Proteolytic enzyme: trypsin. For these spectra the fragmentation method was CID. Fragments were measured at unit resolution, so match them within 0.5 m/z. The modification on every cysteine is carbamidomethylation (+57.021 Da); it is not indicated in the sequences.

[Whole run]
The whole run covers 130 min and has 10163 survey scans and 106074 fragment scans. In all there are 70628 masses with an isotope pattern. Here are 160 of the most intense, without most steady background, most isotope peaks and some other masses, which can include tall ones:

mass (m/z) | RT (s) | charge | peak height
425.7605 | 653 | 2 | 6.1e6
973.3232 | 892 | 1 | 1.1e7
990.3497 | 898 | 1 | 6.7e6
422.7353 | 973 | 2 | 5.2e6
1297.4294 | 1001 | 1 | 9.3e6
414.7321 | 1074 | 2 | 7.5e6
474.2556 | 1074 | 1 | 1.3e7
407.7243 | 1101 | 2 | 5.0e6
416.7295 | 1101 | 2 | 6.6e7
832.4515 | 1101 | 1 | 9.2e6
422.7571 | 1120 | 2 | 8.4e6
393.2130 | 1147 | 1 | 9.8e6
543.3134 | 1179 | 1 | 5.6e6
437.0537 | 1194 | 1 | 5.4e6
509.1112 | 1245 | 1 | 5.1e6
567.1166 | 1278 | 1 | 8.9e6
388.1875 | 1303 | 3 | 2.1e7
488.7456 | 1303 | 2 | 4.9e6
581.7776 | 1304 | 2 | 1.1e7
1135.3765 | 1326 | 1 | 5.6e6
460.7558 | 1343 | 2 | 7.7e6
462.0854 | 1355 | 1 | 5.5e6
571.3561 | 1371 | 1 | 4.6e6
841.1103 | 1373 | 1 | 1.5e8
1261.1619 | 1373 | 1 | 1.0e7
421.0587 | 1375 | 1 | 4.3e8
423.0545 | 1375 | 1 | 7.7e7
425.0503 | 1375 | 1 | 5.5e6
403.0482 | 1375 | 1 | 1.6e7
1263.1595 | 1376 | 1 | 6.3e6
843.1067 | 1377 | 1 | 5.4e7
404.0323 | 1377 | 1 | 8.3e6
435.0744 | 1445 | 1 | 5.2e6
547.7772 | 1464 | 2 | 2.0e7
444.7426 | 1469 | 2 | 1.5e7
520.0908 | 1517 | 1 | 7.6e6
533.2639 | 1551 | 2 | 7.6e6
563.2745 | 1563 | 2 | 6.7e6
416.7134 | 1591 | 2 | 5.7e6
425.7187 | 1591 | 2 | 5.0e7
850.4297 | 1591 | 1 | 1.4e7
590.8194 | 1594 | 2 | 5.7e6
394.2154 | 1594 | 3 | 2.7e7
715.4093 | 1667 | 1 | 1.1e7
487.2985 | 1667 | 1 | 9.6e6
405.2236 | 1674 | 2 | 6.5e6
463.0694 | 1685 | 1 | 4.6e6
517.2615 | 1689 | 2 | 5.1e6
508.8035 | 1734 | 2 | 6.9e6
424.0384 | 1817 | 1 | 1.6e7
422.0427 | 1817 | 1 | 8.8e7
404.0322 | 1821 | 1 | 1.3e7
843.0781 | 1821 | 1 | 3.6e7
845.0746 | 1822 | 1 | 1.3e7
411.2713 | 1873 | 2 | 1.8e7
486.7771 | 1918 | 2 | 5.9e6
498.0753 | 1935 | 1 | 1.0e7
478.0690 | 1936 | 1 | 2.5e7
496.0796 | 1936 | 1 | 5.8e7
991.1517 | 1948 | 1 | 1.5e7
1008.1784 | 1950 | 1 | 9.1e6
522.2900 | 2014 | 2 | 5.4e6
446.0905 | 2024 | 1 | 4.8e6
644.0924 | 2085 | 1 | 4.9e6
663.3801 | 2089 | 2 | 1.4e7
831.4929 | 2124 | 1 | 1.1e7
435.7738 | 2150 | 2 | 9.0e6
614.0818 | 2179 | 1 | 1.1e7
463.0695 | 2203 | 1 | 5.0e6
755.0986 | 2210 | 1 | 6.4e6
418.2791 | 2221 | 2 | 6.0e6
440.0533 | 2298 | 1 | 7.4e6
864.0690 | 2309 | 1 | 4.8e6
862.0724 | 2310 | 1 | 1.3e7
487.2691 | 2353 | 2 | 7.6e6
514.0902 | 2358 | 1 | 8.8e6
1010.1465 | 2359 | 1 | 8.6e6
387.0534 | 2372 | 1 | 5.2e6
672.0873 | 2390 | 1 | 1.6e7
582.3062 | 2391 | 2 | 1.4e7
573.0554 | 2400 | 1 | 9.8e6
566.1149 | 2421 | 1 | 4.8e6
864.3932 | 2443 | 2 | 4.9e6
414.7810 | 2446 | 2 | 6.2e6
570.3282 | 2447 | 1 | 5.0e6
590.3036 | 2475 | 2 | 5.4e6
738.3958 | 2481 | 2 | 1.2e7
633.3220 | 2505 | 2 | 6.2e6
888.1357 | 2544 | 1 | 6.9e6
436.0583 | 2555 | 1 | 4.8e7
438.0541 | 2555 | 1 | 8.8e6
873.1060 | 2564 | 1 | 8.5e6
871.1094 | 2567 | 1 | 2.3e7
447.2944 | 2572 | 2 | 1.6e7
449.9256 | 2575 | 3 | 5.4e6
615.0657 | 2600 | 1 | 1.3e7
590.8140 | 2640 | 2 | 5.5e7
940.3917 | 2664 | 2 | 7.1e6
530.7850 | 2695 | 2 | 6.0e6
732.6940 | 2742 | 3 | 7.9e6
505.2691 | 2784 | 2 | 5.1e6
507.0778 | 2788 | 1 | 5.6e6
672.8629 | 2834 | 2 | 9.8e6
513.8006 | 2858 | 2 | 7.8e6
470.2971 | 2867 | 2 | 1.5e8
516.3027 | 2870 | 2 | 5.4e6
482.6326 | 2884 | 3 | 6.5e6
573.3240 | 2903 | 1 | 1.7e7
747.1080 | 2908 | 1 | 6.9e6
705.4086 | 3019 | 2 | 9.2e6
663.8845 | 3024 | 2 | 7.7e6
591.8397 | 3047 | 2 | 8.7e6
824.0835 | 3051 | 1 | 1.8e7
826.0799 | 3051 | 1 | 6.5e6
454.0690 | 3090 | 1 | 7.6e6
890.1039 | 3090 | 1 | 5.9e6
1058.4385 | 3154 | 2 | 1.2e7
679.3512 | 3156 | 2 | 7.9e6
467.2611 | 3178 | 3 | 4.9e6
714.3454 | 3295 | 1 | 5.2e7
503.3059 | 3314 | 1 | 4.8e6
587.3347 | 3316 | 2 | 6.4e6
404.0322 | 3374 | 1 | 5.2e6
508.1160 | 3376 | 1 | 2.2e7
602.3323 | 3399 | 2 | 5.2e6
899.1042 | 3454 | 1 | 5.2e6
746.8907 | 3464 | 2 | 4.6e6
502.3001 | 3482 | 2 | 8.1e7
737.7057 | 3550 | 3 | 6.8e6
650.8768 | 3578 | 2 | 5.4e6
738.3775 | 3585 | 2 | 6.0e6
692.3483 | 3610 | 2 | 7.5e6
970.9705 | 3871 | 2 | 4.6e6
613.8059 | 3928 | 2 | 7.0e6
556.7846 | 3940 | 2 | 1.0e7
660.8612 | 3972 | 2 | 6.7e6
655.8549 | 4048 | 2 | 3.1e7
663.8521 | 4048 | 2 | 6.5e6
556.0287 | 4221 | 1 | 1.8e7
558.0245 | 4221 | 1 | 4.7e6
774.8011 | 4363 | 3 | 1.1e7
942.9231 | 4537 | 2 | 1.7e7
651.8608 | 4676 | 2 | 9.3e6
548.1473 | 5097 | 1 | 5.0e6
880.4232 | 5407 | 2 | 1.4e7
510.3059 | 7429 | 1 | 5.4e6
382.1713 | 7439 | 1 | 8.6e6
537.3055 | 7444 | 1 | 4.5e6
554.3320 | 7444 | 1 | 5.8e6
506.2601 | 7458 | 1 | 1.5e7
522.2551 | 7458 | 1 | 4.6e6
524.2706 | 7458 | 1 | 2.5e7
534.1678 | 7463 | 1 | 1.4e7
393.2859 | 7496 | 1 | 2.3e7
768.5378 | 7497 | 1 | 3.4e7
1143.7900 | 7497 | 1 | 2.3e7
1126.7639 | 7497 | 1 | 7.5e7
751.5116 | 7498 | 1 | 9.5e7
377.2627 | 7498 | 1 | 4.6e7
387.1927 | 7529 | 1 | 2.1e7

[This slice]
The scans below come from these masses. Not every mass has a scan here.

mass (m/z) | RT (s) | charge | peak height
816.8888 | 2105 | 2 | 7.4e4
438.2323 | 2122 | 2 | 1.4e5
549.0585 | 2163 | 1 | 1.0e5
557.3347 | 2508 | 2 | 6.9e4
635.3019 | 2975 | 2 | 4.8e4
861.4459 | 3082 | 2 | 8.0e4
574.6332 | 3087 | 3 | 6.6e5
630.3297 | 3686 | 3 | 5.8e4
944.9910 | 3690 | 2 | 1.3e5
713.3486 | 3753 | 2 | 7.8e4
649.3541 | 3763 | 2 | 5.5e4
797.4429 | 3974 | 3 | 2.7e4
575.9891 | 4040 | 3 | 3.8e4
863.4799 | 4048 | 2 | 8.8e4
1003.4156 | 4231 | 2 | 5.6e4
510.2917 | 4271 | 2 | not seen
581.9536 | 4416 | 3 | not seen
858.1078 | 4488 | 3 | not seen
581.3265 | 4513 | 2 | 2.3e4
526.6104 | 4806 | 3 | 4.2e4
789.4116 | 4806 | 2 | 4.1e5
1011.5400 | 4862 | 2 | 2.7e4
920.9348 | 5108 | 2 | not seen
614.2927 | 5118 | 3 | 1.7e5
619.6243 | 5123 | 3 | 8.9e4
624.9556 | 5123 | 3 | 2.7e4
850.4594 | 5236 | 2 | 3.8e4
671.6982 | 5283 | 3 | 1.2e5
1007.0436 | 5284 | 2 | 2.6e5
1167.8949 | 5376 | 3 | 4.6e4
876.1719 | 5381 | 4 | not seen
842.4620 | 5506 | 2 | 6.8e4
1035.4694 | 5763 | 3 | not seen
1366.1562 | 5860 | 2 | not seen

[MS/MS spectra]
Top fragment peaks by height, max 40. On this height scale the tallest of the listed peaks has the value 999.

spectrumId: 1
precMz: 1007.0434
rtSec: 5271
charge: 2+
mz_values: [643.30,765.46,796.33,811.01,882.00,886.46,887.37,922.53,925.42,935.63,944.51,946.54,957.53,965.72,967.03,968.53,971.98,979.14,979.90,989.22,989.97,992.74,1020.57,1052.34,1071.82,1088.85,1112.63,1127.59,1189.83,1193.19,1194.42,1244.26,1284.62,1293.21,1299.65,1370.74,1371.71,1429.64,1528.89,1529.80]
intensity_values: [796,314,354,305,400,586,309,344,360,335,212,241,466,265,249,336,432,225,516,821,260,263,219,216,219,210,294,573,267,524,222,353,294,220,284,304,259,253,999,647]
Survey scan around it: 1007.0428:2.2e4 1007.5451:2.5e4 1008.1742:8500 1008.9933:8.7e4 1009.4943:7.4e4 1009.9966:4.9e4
Peak labels:
  1528.89 y15
  643.30 y6
  1529.80 y15 13C
  886.46 y9
  1127.59 b10
  887.37 y9 13C
  1370.74 b13
  1112.63 y11
  1284.62 y13
  1299.65 b12
  1371.71 b13 13C
Candidate: GLWQPFTALLGDAPSVNVK
Confidence: 90%
Could also be: n/a

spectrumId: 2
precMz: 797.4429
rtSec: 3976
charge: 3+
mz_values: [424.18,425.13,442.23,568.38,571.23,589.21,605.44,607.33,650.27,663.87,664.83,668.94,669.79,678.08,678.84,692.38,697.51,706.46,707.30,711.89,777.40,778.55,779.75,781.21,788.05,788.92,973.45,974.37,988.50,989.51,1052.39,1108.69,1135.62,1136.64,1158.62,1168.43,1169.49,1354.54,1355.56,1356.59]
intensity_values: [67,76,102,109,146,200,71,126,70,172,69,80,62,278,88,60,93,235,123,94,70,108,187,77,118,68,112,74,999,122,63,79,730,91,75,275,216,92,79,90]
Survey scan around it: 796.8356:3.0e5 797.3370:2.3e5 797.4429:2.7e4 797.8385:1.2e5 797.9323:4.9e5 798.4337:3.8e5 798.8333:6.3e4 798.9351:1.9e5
Peak labels:
  711.89 y15(2+)
  605.44 b13(2+)
  1052.39 b23(2+)
Candidate: RPAEVSAAEGAGLPIAAGTALQALR
Confidence: 60%
Could also be: n/a

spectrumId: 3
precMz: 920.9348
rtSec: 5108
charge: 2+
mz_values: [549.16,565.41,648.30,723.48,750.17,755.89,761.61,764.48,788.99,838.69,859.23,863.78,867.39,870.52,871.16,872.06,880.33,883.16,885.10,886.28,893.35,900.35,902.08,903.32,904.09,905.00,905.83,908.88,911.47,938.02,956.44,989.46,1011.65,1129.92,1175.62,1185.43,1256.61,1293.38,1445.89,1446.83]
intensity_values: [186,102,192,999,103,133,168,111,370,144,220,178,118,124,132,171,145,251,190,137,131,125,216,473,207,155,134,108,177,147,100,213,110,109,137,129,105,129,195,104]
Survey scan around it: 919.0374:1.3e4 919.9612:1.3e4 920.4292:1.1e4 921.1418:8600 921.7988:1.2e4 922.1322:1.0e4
Peak labels:
  723.48 y12(2+)
  788.99 y13(2+)
  989.46 y8
  1445.89 y12
  648.30 y5
  549.16 y4
  761.61 y6
  1175.62 b10-H2O
  870.52 y14(2+)
  1446.83 y12 13C
Candidate: TYMPEMVEVLVDCVR
Confidence: 99%
Could also be: n/a

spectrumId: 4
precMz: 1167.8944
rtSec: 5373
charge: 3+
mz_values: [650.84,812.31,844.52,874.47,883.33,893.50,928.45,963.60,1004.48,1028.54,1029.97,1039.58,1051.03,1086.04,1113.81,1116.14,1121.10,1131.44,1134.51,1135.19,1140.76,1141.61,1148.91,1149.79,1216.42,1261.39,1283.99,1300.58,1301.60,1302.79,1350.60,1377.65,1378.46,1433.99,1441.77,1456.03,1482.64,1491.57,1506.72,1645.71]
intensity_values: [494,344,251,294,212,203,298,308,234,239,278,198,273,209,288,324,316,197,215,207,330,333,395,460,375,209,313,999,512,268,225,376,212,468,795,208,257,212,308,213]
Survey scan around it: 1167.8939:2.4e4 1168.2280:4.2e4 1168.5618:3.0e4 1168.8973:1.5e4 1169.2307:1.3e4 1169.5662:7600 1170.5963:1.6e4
Peak labels:
  1300.58 y12
  1441.77 y27(2+)
  1301.60 y12 13C
  650.84 y12(2+)
  1149.79 b21(2+)
  1377.65 y26(2+)
  1121.10 y21(2+)
  1506.72 y28(2+)
  963.60 y19(2+)
  928.45 y18(2+)
  874.47 y8
  1645.71 y30(2+)
  1491.57 b27-H2O(2+) or b27-NH3(2+)
  1261.39 b11
  1131.44 b10-NH3
Candidate: DPDYEQGETLLWEASGSPLIPLSEFSHPSTAK
Confidence: 90%
Could also be: n/a

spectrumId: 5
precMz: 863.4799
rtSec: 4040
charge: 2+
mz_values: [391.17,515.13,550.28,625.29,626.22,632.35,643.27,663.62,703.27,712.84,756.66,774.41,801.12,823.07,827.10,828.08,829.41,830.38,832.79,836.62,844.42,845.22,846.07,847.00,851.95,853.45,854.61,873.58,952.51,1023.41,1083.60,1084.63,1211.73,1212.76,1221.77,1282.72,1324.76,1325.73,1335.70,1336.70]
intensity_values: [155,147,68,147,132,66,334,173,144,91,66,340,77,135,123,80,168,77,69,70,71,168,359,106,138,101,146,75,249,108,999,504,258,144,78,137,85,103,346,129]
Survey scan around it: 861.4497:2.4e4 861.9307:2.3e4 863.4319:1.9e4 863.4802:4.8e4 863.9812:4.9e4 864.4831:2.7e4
Peak labels:
  1083.60 y10
  1084.63 y10 13C
  1335.70 b13
  774.41 y7
  643.27 b6
  1211.73 y11
  952.51 b9
  391.17 y3
  515.13 b5
  625.29 b6-H2O
  854.61 parent-H2O(2+)
  703.27 y6
  1212.76 y11 13C
  1282.72 y12
  1336.70 b13 13C
  1023.41 b10
  853.45 b8
  873.58 y8
  632.35 y5
Candidate: SQDLAQPLVAAQIPFK
Confidence: 99%
Could also be: n/a

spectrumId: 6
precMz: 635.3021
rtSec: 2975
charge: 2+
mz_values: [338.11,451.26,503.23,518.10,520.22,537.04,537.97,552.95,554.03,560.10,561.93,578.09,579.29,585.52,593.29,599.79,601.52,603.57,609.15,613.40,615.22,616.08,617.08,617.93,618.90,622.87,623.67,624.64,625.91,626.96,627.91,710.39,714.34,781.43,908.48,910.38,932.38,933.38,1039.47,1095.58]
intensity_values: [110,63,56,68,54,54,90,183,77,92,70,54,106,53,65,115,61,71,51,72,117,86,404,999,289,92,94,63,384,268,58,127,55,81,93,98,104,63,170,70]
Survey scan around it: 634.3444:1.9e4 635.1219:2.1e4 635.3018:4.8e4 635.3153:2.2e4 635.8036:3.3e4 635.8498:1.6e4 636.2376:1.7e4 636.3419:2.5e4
Peak labels:
  625.91 parent-H2O(2+)
  1039.47 y8
  710.39 y5
  338.11 y2
  579.29 y4
  932.38 b8
  910.38 y7
  560.10 b5
  781.43 y6
  1095.58 b9
  933.38 b8 13C
  451.26 y3
  520.22 y8(2+)
Candidate: VMEEAMQLYR
Confidence: 99%
Could also be: n/a

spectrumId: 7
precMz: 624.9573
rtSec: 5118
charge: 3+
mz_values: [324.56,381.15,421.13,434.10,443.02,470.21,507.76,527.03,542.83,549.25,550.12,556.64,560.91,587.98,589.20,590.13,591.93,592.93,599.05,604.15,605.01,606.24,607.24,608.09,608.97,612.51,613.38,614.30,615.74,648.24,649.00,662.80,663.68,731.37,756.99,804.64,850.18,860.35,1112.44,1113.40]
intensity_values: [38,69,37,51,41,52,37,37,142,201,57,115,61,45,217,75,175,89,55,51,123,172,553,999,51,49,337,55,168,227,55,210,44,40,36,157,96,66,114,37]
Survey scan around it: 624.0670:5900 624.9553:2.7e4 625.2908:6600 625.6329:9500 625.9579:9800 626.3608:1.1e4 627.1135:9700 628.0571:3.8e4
Relative to scan 3, this peptide measures about 32.00 Da heavier. Recurring here: scan 3's y4 and y5. Shifted by that mass, divided by the ion's charge: that scan's y13(2+) to 804.64.
Peak labels:
  613.38 b10(2+)
  648.24 y5
  662.80 b11(2+)
  549.25 y4
  804.64 y13(2+)
  556.64 b9(2+)
  1112.44 b9
  850.18 b14(2+)
  381.15 y6(2+)
  860.35 y7
  550.12 y4 13C
  434.10 y3
  731.37 y12(2+)
  1113.40 b9 13C
Candidate: TYM[+15.9949]PEM[+15.9949]VEVLVDCVR
Confidence: 90%
Could also be: n/a

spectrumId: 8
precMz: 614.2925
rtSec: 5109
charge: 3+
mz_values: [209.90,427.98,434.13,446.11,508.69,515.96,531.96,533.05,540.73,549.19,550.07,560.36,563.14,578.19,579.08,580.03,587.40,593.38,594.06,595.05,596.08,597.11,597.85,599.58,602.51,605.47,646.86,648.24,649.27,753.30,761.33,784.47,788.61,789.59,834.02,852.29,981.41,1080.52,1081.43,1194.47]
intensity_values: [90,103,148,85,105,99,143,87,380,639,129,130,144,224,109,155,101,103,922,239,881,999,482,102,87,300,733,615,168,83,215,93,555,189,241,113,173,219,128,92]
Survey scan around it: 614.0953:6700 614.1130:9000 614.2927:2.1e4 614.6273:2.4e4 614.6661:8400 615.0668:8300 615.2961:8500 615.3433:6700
Same neutral mass as scan 3, at another charge and at about the same time. The peaks in common include that scan's y4, y5, y6 and y13(2+).
Peak labels:
  597.11 b10(2+)
  646.86 b11(2+)
  549.19 y4
  648.24 y5
  788.61 y13(2+)
  540.73 b9(2+)
  834.02 b14(2+)
  1080.52 b9
  761.33 y6
  981.41 b8
  649.27 y5 13C
  434.13 y3
  531.96 b9-H2O(2+)
  550.07 y4 13C
  1081.43 b9 13C
  852.29 b7
  784.47 b13(2+)
  753.30 b6
Candidate: TYMPEMVEVLVDCVR
Confidence: 99%
Could also be: n/a

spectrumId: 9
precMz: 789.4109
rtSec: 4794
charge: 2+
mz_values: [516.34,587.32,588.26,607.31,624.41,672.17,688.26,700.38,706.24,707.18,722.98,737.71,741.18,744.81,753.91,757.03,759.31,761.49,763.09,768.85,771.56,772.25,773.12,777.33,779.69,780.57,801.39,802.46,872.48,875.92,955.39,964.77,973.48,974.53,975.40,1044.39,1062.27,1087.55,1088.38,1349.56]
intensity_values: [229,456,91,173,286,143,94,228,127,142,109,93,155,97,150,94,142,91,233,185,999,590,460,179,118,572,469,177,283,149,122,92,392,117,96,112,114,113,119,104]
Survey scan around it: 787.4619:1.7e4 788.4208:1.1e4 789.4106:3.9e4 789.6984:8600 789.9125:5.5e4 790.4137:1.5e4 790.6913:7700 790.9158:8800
Peak labels:
  780.57 parent-H2O(2+)
  801.39 y7
  587.32 y5
  973.48 y9
  872.48 y8
  516.34 y4
  700.38 y6
  777.33 b7
  802.46 y7 13C
  759.31 b7-H2O
  706.24 b6
  974.53 y9 13C
  1087.55 y10
  1044.39 b10-H2O
  1349.56 y12
  688.26 b6-H2O
Candidate: EVDFNTATLADILR
Confidence: 99%
Could also be: n/a

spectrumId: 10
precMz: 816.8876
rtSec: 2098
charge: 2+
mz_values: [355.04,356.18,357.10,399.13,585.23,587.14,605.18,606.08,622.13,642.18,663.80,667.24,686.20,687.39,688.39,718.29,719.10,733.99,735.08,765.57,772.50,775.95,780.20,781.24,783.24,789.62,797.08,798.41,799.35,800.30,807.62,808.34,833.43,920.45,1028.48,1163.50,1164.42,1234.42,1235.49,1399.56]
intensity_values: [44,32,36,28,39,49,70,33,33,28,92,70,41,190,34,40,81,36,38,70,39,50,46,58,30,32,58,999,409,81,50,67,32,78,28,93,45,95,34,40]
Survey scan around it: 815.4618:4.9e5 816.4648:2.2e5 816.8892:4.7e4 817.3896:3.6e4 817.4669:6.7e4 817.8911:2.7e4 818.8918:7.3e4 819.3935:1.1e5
Peak labels:
  1234.42 y11
  1163.50 y10
  920.45 y8
  605.18 y5
  667.24 y12(2+)
  781.24 y14(2+)
  587.14 y5-H2O
  1164.42 y10 13C
  718.29 y6
  1399.56 b13
  585.23 b6
  1235.49 y11 13C
  606.08 y5 13C
  833.43 y7
  783.24 b8-NH3
  399.13 b4
  1028.48 b10
Candidate: ADIVADQSDINEQSK
Confidence: 99%
Could also be: n/a

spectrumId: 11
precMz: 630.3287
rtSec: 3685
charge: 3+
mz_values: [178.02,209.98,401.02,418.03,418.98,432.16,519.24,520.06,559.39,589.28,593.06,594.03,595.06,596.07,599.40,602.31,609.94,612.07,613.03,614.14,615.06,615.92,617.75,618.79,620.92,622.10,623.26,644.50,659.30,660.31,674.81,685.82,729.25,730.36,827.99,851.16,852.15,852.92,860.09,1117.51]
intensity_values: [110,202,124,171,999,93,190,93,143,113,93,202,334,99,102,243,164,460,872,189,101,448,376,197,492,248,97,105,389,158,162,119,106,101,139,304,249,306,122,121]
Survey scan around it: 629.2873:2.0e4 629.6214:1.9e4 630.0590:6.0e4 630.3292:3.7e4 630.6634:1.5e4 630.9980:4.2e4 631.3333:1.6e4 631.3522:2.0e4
Peak labels:
  615.92 b12(2+)
  659.30 y6
  602.31 y5
  209.98 b3-H2O
  519.24 b5
  660.31 y6 13C
  559.39 b11(2+)
  860.09 y16(2+)
  1117.51 b11
  685.82 y13(2+)
  729.25 b15(2+)
  644.50 b13(2+)
  599.40 b6-NH3
  432.16 y3
Candidate: AVGYQPTLATDLGGLQER
Confidence: 90%
Could also be: n/a

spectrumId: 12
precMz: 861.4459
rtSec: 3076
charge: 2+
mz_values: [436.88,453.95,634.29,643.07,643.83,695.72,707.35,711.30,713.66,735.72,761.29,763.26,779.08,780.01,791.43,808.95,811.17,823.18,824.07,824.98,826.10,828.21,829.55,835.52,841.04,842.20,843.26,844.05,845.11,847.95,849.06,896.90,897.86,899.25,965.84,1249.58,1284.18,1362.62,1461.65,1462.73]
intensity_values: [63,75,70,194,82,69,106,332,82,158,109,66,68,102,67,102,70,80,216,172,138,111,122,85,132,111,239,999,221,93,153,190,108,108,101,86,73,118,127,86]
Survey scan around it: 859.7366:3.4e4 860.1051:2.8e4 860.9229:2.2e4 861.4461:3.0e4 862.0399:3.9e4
Peak labels:
  643.07 b5
  1461.65 b13
  1362.62 b12
  1249.58 b11
  1462.73 b13 13C
Candidate: IRDEEGYPAFAIVNK
Confidence: 45%
Could also be: IRDEEGYPAFALVNK [45%]
These differ only by I and L, which have the same mass.

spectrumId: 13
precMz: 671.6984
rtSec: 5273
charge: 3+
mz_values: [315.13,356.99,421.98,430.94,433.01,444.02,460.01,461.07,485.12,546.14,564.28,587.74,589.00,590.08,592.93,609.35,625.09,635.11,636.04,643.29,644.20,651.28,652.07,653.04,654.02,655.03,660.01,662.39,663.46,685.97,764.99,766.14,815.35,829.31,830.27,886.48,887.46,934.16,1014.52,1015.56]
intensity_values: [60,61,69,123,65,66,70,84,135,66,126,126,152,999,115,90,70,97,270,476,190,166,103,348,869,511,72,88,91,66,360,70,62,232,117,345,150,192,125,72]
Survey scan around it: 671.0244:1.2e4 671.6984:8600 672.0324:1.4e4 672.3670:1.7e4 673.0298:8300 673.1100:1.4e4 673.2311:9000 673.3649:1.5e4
Peak labels:
  643.29 y6
  764.99 y15(2+)
  886.48 y9
  829.31 y8
  934.16 b18(2+)
  644.20 y6 13C
  887.46 y9 13C
  485.12 b4
  564.28 b10(2+) or b5-H2O
  1014.52 b9
  592.93 b11(2+)
  1015.56 b9 13C
  444.02 y9(2+)
  546.14 y5
  685.97 b13(2+)
  356.99 b3
Candidate: GLWQPFTALLGDAPSVNVK
Confidence: 90%
Could also be: n/a

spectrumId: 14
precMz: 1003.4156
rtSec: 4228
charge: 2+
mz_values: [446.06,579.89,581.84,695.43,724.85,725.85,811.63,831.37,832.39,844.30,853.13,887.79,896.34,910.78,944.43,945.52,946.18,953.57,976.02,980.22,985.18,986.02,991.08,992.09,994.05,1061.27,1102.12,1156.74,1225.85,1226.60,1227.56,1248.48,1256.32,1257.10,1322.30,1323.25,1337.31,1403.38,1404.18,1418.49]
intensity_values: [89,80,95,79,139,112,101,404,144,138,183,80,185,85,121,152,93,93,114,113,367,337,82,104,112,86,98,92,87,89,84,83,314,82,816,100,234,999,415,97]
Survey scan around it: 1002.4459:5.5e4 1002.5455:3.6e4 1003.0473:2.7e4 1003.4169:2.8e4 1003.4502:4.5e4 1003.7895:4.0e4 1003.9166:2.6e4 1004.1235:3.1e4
Peak labels:
  831.37 y7
  945.52 y17(2+)
  832.39 y7 13C
  944.43 y8
  994.05 parent-H2O(2+)
  946.18 b9
  1061.27 b10
Candidate: DWNGDGDDADLPLMDEAR at M+1
Confidence: 60%
Could also be: n/a

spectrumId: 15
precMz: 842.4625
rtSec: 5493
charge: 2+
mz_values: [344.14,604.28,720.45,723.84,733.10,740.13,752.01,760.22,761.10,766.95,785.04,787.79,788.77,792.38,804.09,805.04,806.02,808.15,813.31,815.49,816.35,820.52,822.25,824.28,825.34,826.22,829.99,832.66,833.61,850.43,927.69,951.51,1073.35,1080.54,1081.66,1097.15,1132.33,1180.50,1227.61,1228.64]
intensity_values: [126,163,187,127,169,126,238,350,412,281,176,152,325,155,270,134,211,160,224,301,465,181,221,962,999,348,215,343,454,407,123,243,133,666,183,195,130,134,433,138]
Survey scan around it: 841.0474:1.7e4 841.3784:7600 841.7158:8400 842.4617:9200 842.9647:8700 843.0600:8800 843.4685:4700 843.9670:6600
Peak labels:
  1080.54 y10
  816.35 b7-H2O
  833.61 parent-H2O(2+)
  1227.61 y11
  850.43 y8
  951.51 y9
  720.45 y13(2+)
  1081.66 y10 13C
  604.28 b5
  1228.64 y11 13C
  344.14 b3
Candidate: MLVLFETPAGFALFK
Confidence: 90%
Could also be: n/a

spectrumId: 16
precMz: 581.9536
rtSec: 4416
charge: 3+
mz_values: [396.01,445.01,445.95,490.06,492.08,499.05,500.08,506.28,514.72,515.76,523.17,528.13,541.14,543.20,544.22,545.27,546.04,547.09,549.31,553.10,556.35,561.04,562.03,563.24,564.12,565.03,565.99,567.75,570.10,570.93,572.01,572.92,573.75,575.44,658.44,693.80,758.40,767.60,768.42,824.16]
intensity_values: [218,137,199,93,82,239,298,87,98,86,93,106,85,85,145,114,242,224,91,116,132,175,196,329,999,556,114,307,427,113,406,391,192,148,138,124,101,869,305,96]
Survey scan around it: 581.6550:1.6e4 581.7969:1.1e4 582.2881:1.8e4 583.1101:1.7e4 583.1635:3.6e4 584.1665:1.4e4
Peak labels: no assignments
Candidate: no reliable match

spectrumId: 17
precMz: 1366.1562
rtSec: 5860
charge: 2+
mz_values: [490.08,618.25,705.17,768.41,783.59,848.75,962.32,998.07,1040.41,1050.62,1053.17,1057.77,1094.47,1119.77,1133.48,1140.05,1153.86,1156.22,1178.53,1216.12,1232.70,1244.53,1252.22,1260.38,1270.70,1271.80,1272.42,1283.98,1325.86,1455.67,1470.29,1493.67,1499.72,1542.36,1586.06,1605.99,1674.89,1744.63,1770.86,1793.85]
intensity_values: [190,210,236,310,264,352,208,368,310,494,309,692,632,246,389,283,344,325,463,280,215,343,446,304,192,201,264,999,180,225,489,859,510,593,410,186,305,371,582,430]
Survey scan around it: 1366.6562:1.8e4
Peak labels:
  1770.86 y18
  1499.72 y15
  1133.48 b10
  1040.41 y11
  1232.70 b11
  1270.70 y13
Candidate: [+42.0106]-TSNQFDLLGDVDNDDPSQLLAAAAAK
Confidence: 60%
Could also be: n/a

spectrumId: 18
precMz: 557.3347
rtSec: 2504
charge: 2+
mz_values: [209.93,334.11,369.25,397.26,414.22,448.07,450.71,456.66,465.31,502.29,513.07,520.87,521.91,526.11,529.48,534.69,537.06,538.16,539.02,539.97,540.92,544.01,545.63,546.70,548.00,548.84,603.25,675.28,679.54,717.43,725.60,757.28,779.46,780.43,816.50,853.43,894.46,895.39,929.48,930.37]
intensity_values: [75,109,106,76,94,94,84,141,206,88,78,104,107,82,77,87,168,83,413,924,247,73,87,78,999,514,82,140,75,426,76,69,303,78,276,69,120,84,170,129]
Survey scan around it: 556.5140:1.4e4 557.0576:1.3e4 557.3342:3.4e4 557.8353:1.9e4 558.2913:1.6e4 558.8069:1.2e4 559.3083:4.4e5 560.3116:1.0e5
Peak labels:
  548.00 parent-H2O(2+)
  717.43 y6
  816.50 y7
  465.31 y8(2+)
  929.48 y8
  930.37 y8 13C
  369.25 a4
  502.29 y4
  603.25 y5
  397.26 b4
  853.43 b8
Candidate: LALVNTQLNK
Confidence: 99%
Could also be: n/a

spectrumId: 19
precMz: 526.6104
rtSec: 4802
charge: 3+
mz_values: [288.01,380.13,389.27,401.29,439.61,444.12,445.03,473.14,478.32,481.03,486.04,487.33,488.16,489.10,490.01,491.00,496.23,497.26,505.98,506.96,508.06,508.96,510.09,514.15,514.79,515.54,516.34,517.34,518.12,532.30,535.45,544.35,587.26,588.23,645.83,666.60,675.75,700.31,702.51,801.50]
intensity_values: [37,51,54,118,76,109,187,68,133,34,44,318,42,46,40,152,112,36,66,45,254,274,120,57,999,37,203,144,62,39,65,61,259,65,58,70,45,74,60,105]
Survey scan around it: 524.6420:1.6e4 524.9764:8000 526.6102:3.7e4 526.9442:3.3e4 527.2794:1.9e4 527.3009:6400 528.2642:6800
Same neutral mass as scan 9, at another charge and at about the same time. Shared peaks include that scan's y4, y5, y6 and y7.
Peak labels:
  487.33 y9(2+)
  587.26 y5
  516.34 y4
  491.00 b4
  478.32 y9-H2O(2+)
  401.29 y3
  496.23 b9(2+)
  801.50 y7
  700.31 y6
  473.14 b4-H2O
  544.35 y10(2+)
  702.51 b13(2+)
  645.83 b12(2+)
  389.27 b7(2+)
Candidate: EVDFNTATLADILR
Confidence: 99%
Could also be: n/a

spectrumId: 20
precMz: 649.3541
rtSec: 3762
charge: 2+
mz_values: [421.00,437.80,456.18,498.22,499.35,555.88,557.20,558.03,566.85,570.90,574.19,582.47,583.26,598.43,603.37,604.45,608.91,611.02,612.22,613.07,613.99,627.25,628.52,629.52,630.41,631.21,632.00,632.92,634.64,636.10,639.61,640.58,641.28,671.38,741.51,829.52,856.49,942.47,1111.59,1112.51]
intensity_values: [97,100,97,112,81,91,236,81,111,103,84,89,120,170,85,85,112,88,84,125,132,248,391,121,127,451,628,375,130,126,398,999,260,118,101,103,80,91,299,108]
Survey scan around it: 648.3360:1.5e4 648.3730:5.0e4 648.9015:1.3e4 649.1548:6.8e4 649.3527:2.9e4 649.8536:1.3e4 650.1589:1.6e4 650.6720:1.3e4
Peak labels:
  640.58 parent-H2O(2+)
  1111.59 b11
  627.25 b6
  557.20 y6
  671.38 y7
  498.22 a5
  1112.51 b11 13C
  829.52 y9
  741.51 b7
  456.18 y5
  942.47 y10
  558.03 y6 13C
Candidate: IEILGTNTPTAPA
Confidence: 99%
Could also be: n/a

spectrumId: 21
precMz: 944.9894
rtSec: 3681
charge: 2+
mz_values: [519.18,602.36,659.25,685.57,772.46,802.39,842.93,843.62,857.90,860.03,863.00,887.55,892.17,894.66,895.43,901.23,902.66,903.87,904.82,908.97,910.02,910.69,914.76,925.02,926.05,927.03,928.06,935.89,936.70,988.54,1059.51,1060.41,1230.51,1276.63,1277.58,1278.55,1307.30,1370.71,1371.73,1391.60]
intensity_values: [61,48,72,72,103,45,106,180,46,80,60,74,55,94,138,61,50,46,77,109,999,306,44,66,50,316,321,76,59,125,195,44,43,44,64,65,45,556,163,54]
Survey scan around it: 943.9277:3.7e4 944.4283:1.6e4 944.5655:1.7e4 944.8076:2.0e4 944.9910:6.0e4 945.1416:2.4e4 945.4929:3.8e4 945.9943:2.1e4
The same neutral mass as scan 11, in a different charge state and at about the same time. Shared peaks include scan 11's b5, y5, y6 and y16(2+).
Peak labels:
  1370.71 y13
  1059.51 y10
  1371.73 y13 13C
  988.54 y9
  772.46 y7
  860.03 y16(2+)
  935.89 parent-H2O(2+)
  887.55 y8
  659.25 y6
  519.18 b5
  602.36 y5
  802.39 a8
  1060.41 y10 13C
  1230.51 b12
Candidate: AVGYQPTLATDLGGLQER
Confidence: 90%
Could also be: n/a

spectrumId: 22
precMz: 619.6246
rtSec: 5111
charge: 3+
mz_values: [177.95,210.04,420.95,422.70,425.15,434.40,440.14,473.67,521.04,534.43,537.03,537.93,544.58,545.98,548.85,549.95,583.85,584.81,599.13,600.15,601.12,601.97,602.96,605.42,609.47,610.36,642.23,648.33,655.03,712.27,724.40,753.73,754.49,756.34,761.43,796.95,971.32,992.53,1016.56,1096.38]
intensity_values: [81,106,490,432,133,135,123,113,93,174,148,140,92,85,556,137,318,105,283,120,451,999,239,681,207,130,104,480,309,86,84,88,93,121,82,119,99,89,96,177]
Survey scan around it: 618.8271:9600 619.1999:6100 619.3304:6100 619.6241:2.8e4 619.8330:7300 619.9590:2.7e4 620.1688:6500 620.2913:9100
Relative to scan 7, the neutral mass is about 16.00 Da lighter. Shared peaks include scan 7's y5. Shifted by that mass, divided by the ion's charge: scan 7's b9 to 1096.38, b9(2+) to 548.85, b10(2+) to 605.42, b11(2+) to 655.03, y13(2+) to 796.95.
Peak labels:
  605.42 b10(2+)
  548.85 b9(2+)
  648.33 y5
  655.03 b11(2+)
  1096.38 b9
  434.40 y3 or b7(2+)
  796.95 y13(2+)
  544.58 y9(2+)
  712.27 b12(2+)
  761.43 y6
Candidate: TYM[+15.9949]PEMVEVLVDCVR
Confidence: 75%
Could also be: TYMPEM[+15.9949]VEVLVDCVR [25%]
The peaks do not settle the modification site.

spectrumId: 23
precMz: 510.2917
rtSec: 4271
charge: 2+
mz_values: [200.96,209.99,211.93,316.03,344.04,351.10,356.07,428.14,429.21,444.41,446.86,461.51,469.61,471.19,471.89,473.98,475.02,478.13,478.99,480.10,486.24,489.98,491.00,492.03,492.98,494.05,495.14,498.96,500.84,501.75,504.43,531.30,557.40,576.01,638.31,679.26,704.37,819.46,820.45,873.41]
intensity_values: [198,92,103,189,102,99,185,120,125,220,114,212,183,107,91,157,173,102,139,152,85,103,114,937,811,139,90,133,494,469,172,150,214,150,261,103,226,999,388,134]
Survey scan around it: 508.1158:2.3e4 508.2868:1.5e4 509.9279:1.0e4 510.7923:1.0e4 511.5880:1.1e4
Peak labels:
  819.46 y7
  500.84 parent-H2O(2+)
  820.45 y7 13C
  704.37 y6
  557.40 y5
  200.96 b2
  316.03 b3
  873.41 b8
Candidate: AEDFLALLK
Confidence: 99%
Could also be: n/a

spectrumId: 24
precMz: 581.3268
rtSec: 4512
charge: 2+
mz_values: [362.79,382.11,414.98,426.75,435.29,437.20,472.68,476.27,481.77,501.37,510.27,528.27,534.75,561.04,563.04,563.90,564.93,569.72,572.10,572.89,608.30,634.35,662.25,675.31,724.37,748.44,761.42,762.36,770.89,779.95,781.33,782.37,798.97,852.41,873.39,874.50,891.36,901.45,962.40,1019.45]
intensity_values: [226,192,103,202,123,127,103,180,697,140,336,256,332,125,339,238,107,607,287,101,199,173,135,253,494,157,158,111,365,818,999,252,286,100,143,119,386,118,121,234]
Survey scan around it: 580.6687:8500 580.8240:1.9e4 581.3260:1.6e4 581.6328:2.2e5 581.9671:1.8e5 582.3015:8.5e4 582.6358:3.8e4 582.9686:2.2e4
Peak labels:
  572.10 parent-H2O(2+)
  382.11 b4-H2O
  761.42 y6
  873.39 b8
  662.25 y5
  435.29 y3
Candidate: DGNLVNIFLR at M+1
Confidence: 75%
Could also be: n/a

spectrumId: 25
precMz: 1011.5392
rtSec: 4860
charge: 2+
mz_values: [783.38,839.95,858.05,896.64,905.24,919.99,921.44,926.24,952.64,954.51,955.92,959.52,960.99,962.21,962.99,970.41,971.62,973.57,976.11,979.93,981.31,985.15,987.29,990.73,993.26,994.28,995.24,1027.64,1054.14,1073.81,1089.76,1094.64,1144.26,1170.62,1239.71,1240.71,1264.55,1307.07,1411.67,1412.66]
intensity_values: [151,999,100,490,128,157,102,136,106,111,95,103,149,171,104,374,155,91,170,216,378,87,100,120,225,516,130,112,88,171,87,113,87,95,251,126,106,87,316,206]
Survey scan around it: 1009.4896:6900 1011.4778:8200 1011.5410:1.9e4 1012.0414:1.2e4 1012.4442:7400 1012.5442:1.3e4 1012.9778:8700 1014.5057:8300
Peak labels:
  839.95 y17(2+)
  896.64 y18(2+)
  970.41 y9
  1411.67 y14
  1239.71 y12
  1412.66 y14 13C
  783.38 b8
  960.99 y19(2+)
  1240.71 y12 13C
  1027.64 y10
  1264.55 b13
Candidate: TELPAVGDPDGVIGELQALK
Confidence: 90%
Could also be: n/a

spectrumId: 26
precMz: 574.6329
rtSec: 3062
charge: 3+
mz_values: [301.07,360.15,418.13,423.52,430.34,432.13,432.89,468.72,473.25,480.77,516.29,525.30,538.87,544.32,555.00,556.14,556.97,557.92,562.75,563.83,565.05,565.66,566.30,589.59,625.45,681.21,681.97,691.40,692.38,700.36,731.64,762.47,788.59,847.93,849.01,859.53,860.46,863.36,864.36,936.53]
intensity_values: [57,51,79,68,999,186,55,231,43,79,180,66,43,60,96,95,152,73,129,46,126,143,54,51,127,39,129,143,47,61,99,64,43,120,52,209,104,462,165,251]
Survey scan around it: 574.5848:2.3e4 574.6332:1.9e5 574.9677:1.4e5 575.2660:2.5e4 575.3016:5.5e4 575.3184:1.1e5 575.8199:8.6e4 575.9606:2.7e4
Peak labels:
  430.34 y8(2+)
  863.36 b7
  859.53 y8
  432.13 b7(2+)
  516.29 b9(2+)
  864.36 b7 13C
  691.40 y6
  681.97 b12(2+)
  625.45 b11(2+)
  860.46 y8 13C
  731.64 b13(2+)
  480.77 b8(2+)
  762.47 y7
  700.36 b6
  544.32 y5
  360.15 y3
  692.38 y6 13C
  473.25 y4
  788.59 b14(2+)
Candidate: IRDEEGYPAFAIVNK
Confidence: 50%
Could also be: IRDEEGYPAFALVNK [50%]
These differ only by I and L, which have the same mass.

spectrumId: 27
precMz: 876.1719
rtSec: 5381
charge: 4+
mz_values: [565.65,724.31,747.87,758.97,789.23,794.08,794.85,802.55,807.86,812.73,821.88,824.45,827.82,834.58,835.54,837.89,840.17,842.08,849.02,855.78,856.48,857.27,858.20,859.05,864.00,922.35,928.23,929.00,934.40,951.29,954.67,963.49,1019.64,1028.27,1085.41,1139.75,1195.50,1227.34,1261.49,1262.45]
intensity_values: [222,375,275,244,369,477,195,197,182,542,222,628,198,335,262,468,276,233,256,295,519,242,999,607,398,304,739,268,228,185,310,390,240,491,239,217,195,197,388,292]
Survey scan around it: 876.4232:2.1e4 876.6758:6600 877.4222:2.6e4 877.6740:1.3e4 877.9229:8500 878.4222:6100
The same neutral mass as scan 4, at another charge and at about the same time. Shared peaks include that scan's b11, y18(2+) and y19(2+).
Peak labels:
  928.23 y18(2+)
  812.73 y15(2+)
  1028.27 y20(2+)
  963.49 y19(2+)
  1261.49 b11
  855.78 y16(2+)
  1262.45 b11 13C
  747.87 y21(3+)
  934.40 b8
Candidate: DPDYEQGETLLWEASGSPLIPLSEFSHPSTAK
Confidence: 90%
Could also be: n/a

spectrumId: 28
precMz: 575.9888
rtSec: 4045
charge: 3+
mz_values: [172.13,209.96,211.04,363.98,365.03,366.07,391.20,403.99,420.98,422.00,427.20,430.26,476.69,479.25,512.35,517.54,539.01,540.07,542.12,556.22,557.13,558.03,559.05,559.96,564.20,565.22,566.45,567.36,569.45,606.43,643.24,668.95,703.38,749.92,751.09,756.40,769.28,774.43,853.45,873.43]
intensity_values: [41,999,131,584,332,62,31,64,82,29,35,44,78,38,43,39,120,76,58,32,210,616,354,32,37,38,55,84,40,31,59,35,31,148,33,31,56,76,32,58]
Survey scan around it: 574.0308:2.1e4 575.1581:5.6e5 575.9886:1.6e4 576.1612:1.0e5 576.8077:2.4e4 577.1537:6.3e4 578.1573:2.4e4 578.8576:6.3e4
Same neutral mass as scan 5, in a different charge state and at about the same time. Recurring here: scan 5's b6, b8, y3, y6, y7 and y8.
Peak labels:
  539.01 b11-H2O(2+)
  476.69 b9(2+)
  774.43 y7
  643.24 b6
  873.43 y8
  512.35 b10(2+)
  853.45 b8
  703.38 y6
  606.43 y11(2+)
  391.20 y3
Candidate: SQDLAQPLVAAQIPFK
Confidence: 90%
Could also be: n/a

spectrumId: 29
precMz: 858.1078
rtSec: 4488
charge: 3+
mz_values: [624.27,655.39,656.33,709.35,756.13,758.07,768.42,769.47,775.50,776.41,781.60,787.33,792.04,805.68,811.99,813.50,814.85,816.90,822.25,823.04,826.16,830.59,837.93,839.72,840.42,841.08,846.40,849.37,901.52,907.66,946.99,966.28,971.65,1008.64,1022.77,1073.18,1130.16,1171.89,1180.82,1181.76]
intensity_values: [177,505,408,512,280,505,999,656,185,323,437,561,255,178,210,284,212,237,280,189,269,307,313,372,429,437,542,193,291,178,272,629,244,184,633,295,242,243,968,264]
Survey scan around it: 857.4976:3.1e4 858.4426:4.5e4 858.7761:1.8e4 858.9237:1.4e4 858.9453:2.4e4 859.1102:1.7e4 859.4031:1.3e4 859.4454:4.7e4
Peak labels:
  1180.82 y22(2+)
  1022.77 y19(2+)
  966.28 y18(2+)
  758.07 y14(2+)
  776.41 y8
  1073.18 y20(2+)
  901.52 y17(2+)
  971.65 b17-H2O(2+)
  1130.16 y21(2+)
Candidate: VLTNTLETADLPHMLFYGPPGTGK
Confidence: 90%
Could also be: n/a

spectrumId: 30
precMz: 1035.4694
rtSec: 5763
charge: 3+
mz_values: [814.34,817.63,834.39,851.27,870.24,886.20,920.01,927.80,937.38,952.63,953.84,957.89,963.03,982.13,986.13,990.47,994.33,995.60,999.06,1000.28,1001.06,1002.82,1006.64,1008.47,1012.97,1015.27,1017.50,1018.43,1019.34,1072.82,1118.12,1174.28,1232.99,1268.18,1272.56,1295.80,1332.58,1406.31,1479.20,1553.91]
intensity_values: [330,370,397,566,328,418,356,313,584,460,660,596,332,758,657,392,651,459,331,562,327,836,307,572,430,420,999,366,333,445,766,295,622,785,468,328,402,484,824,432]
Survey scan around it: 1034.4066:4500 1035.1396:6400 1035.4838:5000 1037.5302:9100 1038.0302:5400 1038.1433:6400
Peak labels:
  1479.20 b28(2+)
  1268.18 b25(2+)
  851.27 b17(2+)
  952.63 y17(2+)
  870.24 y7
Candidate: HAEGGGEDDNFAIVFAAMGVNMETAQFFK at M+1
Confidence: 40%
Could also be: HAEGGGEDDNFAIVFAAMGVN[+0.9840]METAQFFK [20%]
Deamidation and a 13C precursor both add about 1 Da.

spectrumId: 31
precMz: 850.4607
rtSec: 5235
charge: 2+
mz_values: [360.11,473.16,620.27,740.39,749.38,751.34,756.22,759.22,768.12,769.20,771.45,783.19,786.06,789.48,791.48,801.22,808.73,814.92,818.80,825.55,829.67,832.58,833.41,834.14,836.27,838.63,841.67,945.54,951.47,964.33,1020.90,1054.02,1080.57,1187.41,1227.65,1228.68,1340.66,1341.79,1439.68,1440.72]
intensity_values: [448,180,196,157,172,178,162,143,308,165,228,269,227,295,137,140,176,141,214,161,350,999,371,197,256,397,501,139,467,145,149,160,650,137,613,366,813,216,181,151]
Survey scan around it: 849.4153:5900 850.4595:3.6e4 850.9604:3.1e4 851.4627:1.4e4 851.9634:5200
Relative to scan 15, the neutral mass is about 16.00 Da heavier. Recurring here: scan 15's y9, y10 and y11. Moved by the same mass: that scan's b3 to 360.11, b5 to 620.27.
Peak labels:
  1340.66 y12
  1080.57 y10
  1227.65 y11
  841.67 parent-H2O(2+)
  951.47 y9
  360.11 b3
  1228.68 y11 13C
  1341.79 y12 13C
  620.27 b5
  1439.68 y13
  473.16 b4
  749.38 b6
  1440.72 y13 13C
Candidate: M[+15.9949]LVLFETPAGFALFK
Confidence: 90%
Could also be: n/a

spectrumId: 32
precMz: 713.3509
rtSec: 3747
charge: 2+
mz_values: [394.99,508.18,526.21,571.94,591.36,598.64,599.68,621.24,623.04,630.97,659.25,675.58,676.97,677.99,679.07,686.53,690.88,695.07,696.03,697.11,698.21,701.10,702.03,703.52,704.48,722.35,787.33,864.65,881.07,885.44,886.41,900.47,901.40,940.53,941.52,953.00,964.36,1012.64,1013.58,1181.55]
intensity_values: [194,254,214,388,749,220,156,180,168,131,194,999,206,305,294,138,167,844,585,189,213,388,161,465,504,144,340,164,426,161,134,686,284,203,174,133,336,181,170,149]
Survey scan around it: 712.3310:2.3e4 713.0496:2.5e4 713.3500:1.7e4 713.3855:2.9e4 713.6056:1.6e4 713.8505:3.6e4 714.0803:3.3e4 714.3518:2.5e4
Peak labels:
  591.36 y10(2+)
  900.47 y7
  704.48 parent-H2O(2+)
  787.33 y6
  901.40 y7 13C
  508.18 b5-H2O
  526.21 b5
  659.25 y5
  621.24 b6-H2O
  1181.55 y10
Candidate: EDPAIIQSYFDK
Confidence: 80%
Could also be: n/a

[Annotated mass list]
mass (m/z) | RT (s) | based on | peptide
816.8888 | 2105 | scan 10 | ADIVADQSDINEQSK
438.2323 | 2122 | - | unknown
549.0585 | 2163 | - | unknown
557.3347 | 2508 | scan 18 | LALVNTQLNK
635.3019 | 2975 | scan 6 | VMEEAMQLYR
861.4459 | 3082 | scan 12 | IRDEEGYPAFAIVNK (I or L uncertain)
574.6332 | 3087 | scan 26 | IRDEEGYPAFAIVNK (I or L uncertain)
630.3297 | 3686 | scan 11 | AVGYQPTLATDLGGLQER
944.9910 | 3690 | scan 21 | AVGYQPTLATDLGGLQER
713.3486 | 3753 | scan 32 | EDPAIIQSYFDK (uncertain)
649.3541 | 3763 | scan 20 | IEILGTNTPTAPA
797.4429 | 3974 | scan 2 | RPAEVSAAEGAGLPIAAGTALQALR (uncertain)
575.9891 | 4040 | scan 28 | SQDLAQPLVAAQIPFK
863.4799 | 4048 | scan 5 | SQDLAQPLVAAQIPFK
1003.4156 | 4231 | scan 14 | DWNGDGDDADLPLMDEAR at M+1 (uncertain)
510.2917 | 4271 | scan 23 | AEDFLALLK
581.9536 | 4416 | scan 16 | unknown
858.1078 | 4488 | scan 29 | VLTNTLETADLPHMLFYGPPGTGK
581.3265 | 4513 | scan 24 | DGNLVNIFLR at M+1 (uncertain)
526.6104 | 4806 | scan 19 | EVDFNTATLADILR
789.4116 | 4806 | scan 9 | EVDFNTATLADILR
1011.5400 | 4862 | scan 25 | TELPAVGDPDGVIGELQALK
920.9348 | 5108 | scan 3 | TYMPEMVEVLVDCVR
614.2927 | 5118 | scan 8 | TYMPEMVEVLVDCVR
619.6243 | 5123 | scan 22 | TYM[+15.9949]PEMVEVLVDCVR (site uncertain)
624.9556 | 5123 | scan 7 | TYM[+15.9949]PEM[+15.9949]VEVLVDCVR
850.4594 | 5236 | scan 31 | M[+15.9949]LVLFETPAGFALFK
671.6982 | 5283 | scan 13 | GLWQPFTALLGDAPSVNVK
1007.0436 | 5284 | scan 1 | GLWQPFTALLGDAPSVNVK
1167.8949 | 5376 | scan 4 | DPDYEQGETLLWEASGSPLIPLSEFSHPSTAK
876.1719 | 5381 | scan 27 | DPDYEQGETLLWEASGSPLIPLSEFSHPSTAK
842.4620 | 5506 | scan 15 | MLVLFETPAGFALFK
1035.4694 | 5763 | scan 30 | HAEGGGEDDNFAIVFAAMGVNMETAQFFK at M+1 (only a guess)
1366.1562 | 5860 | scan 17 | [+42.0106]-TSNQFDLLGDVDNDDPSQLLAAAAAK (uncertain)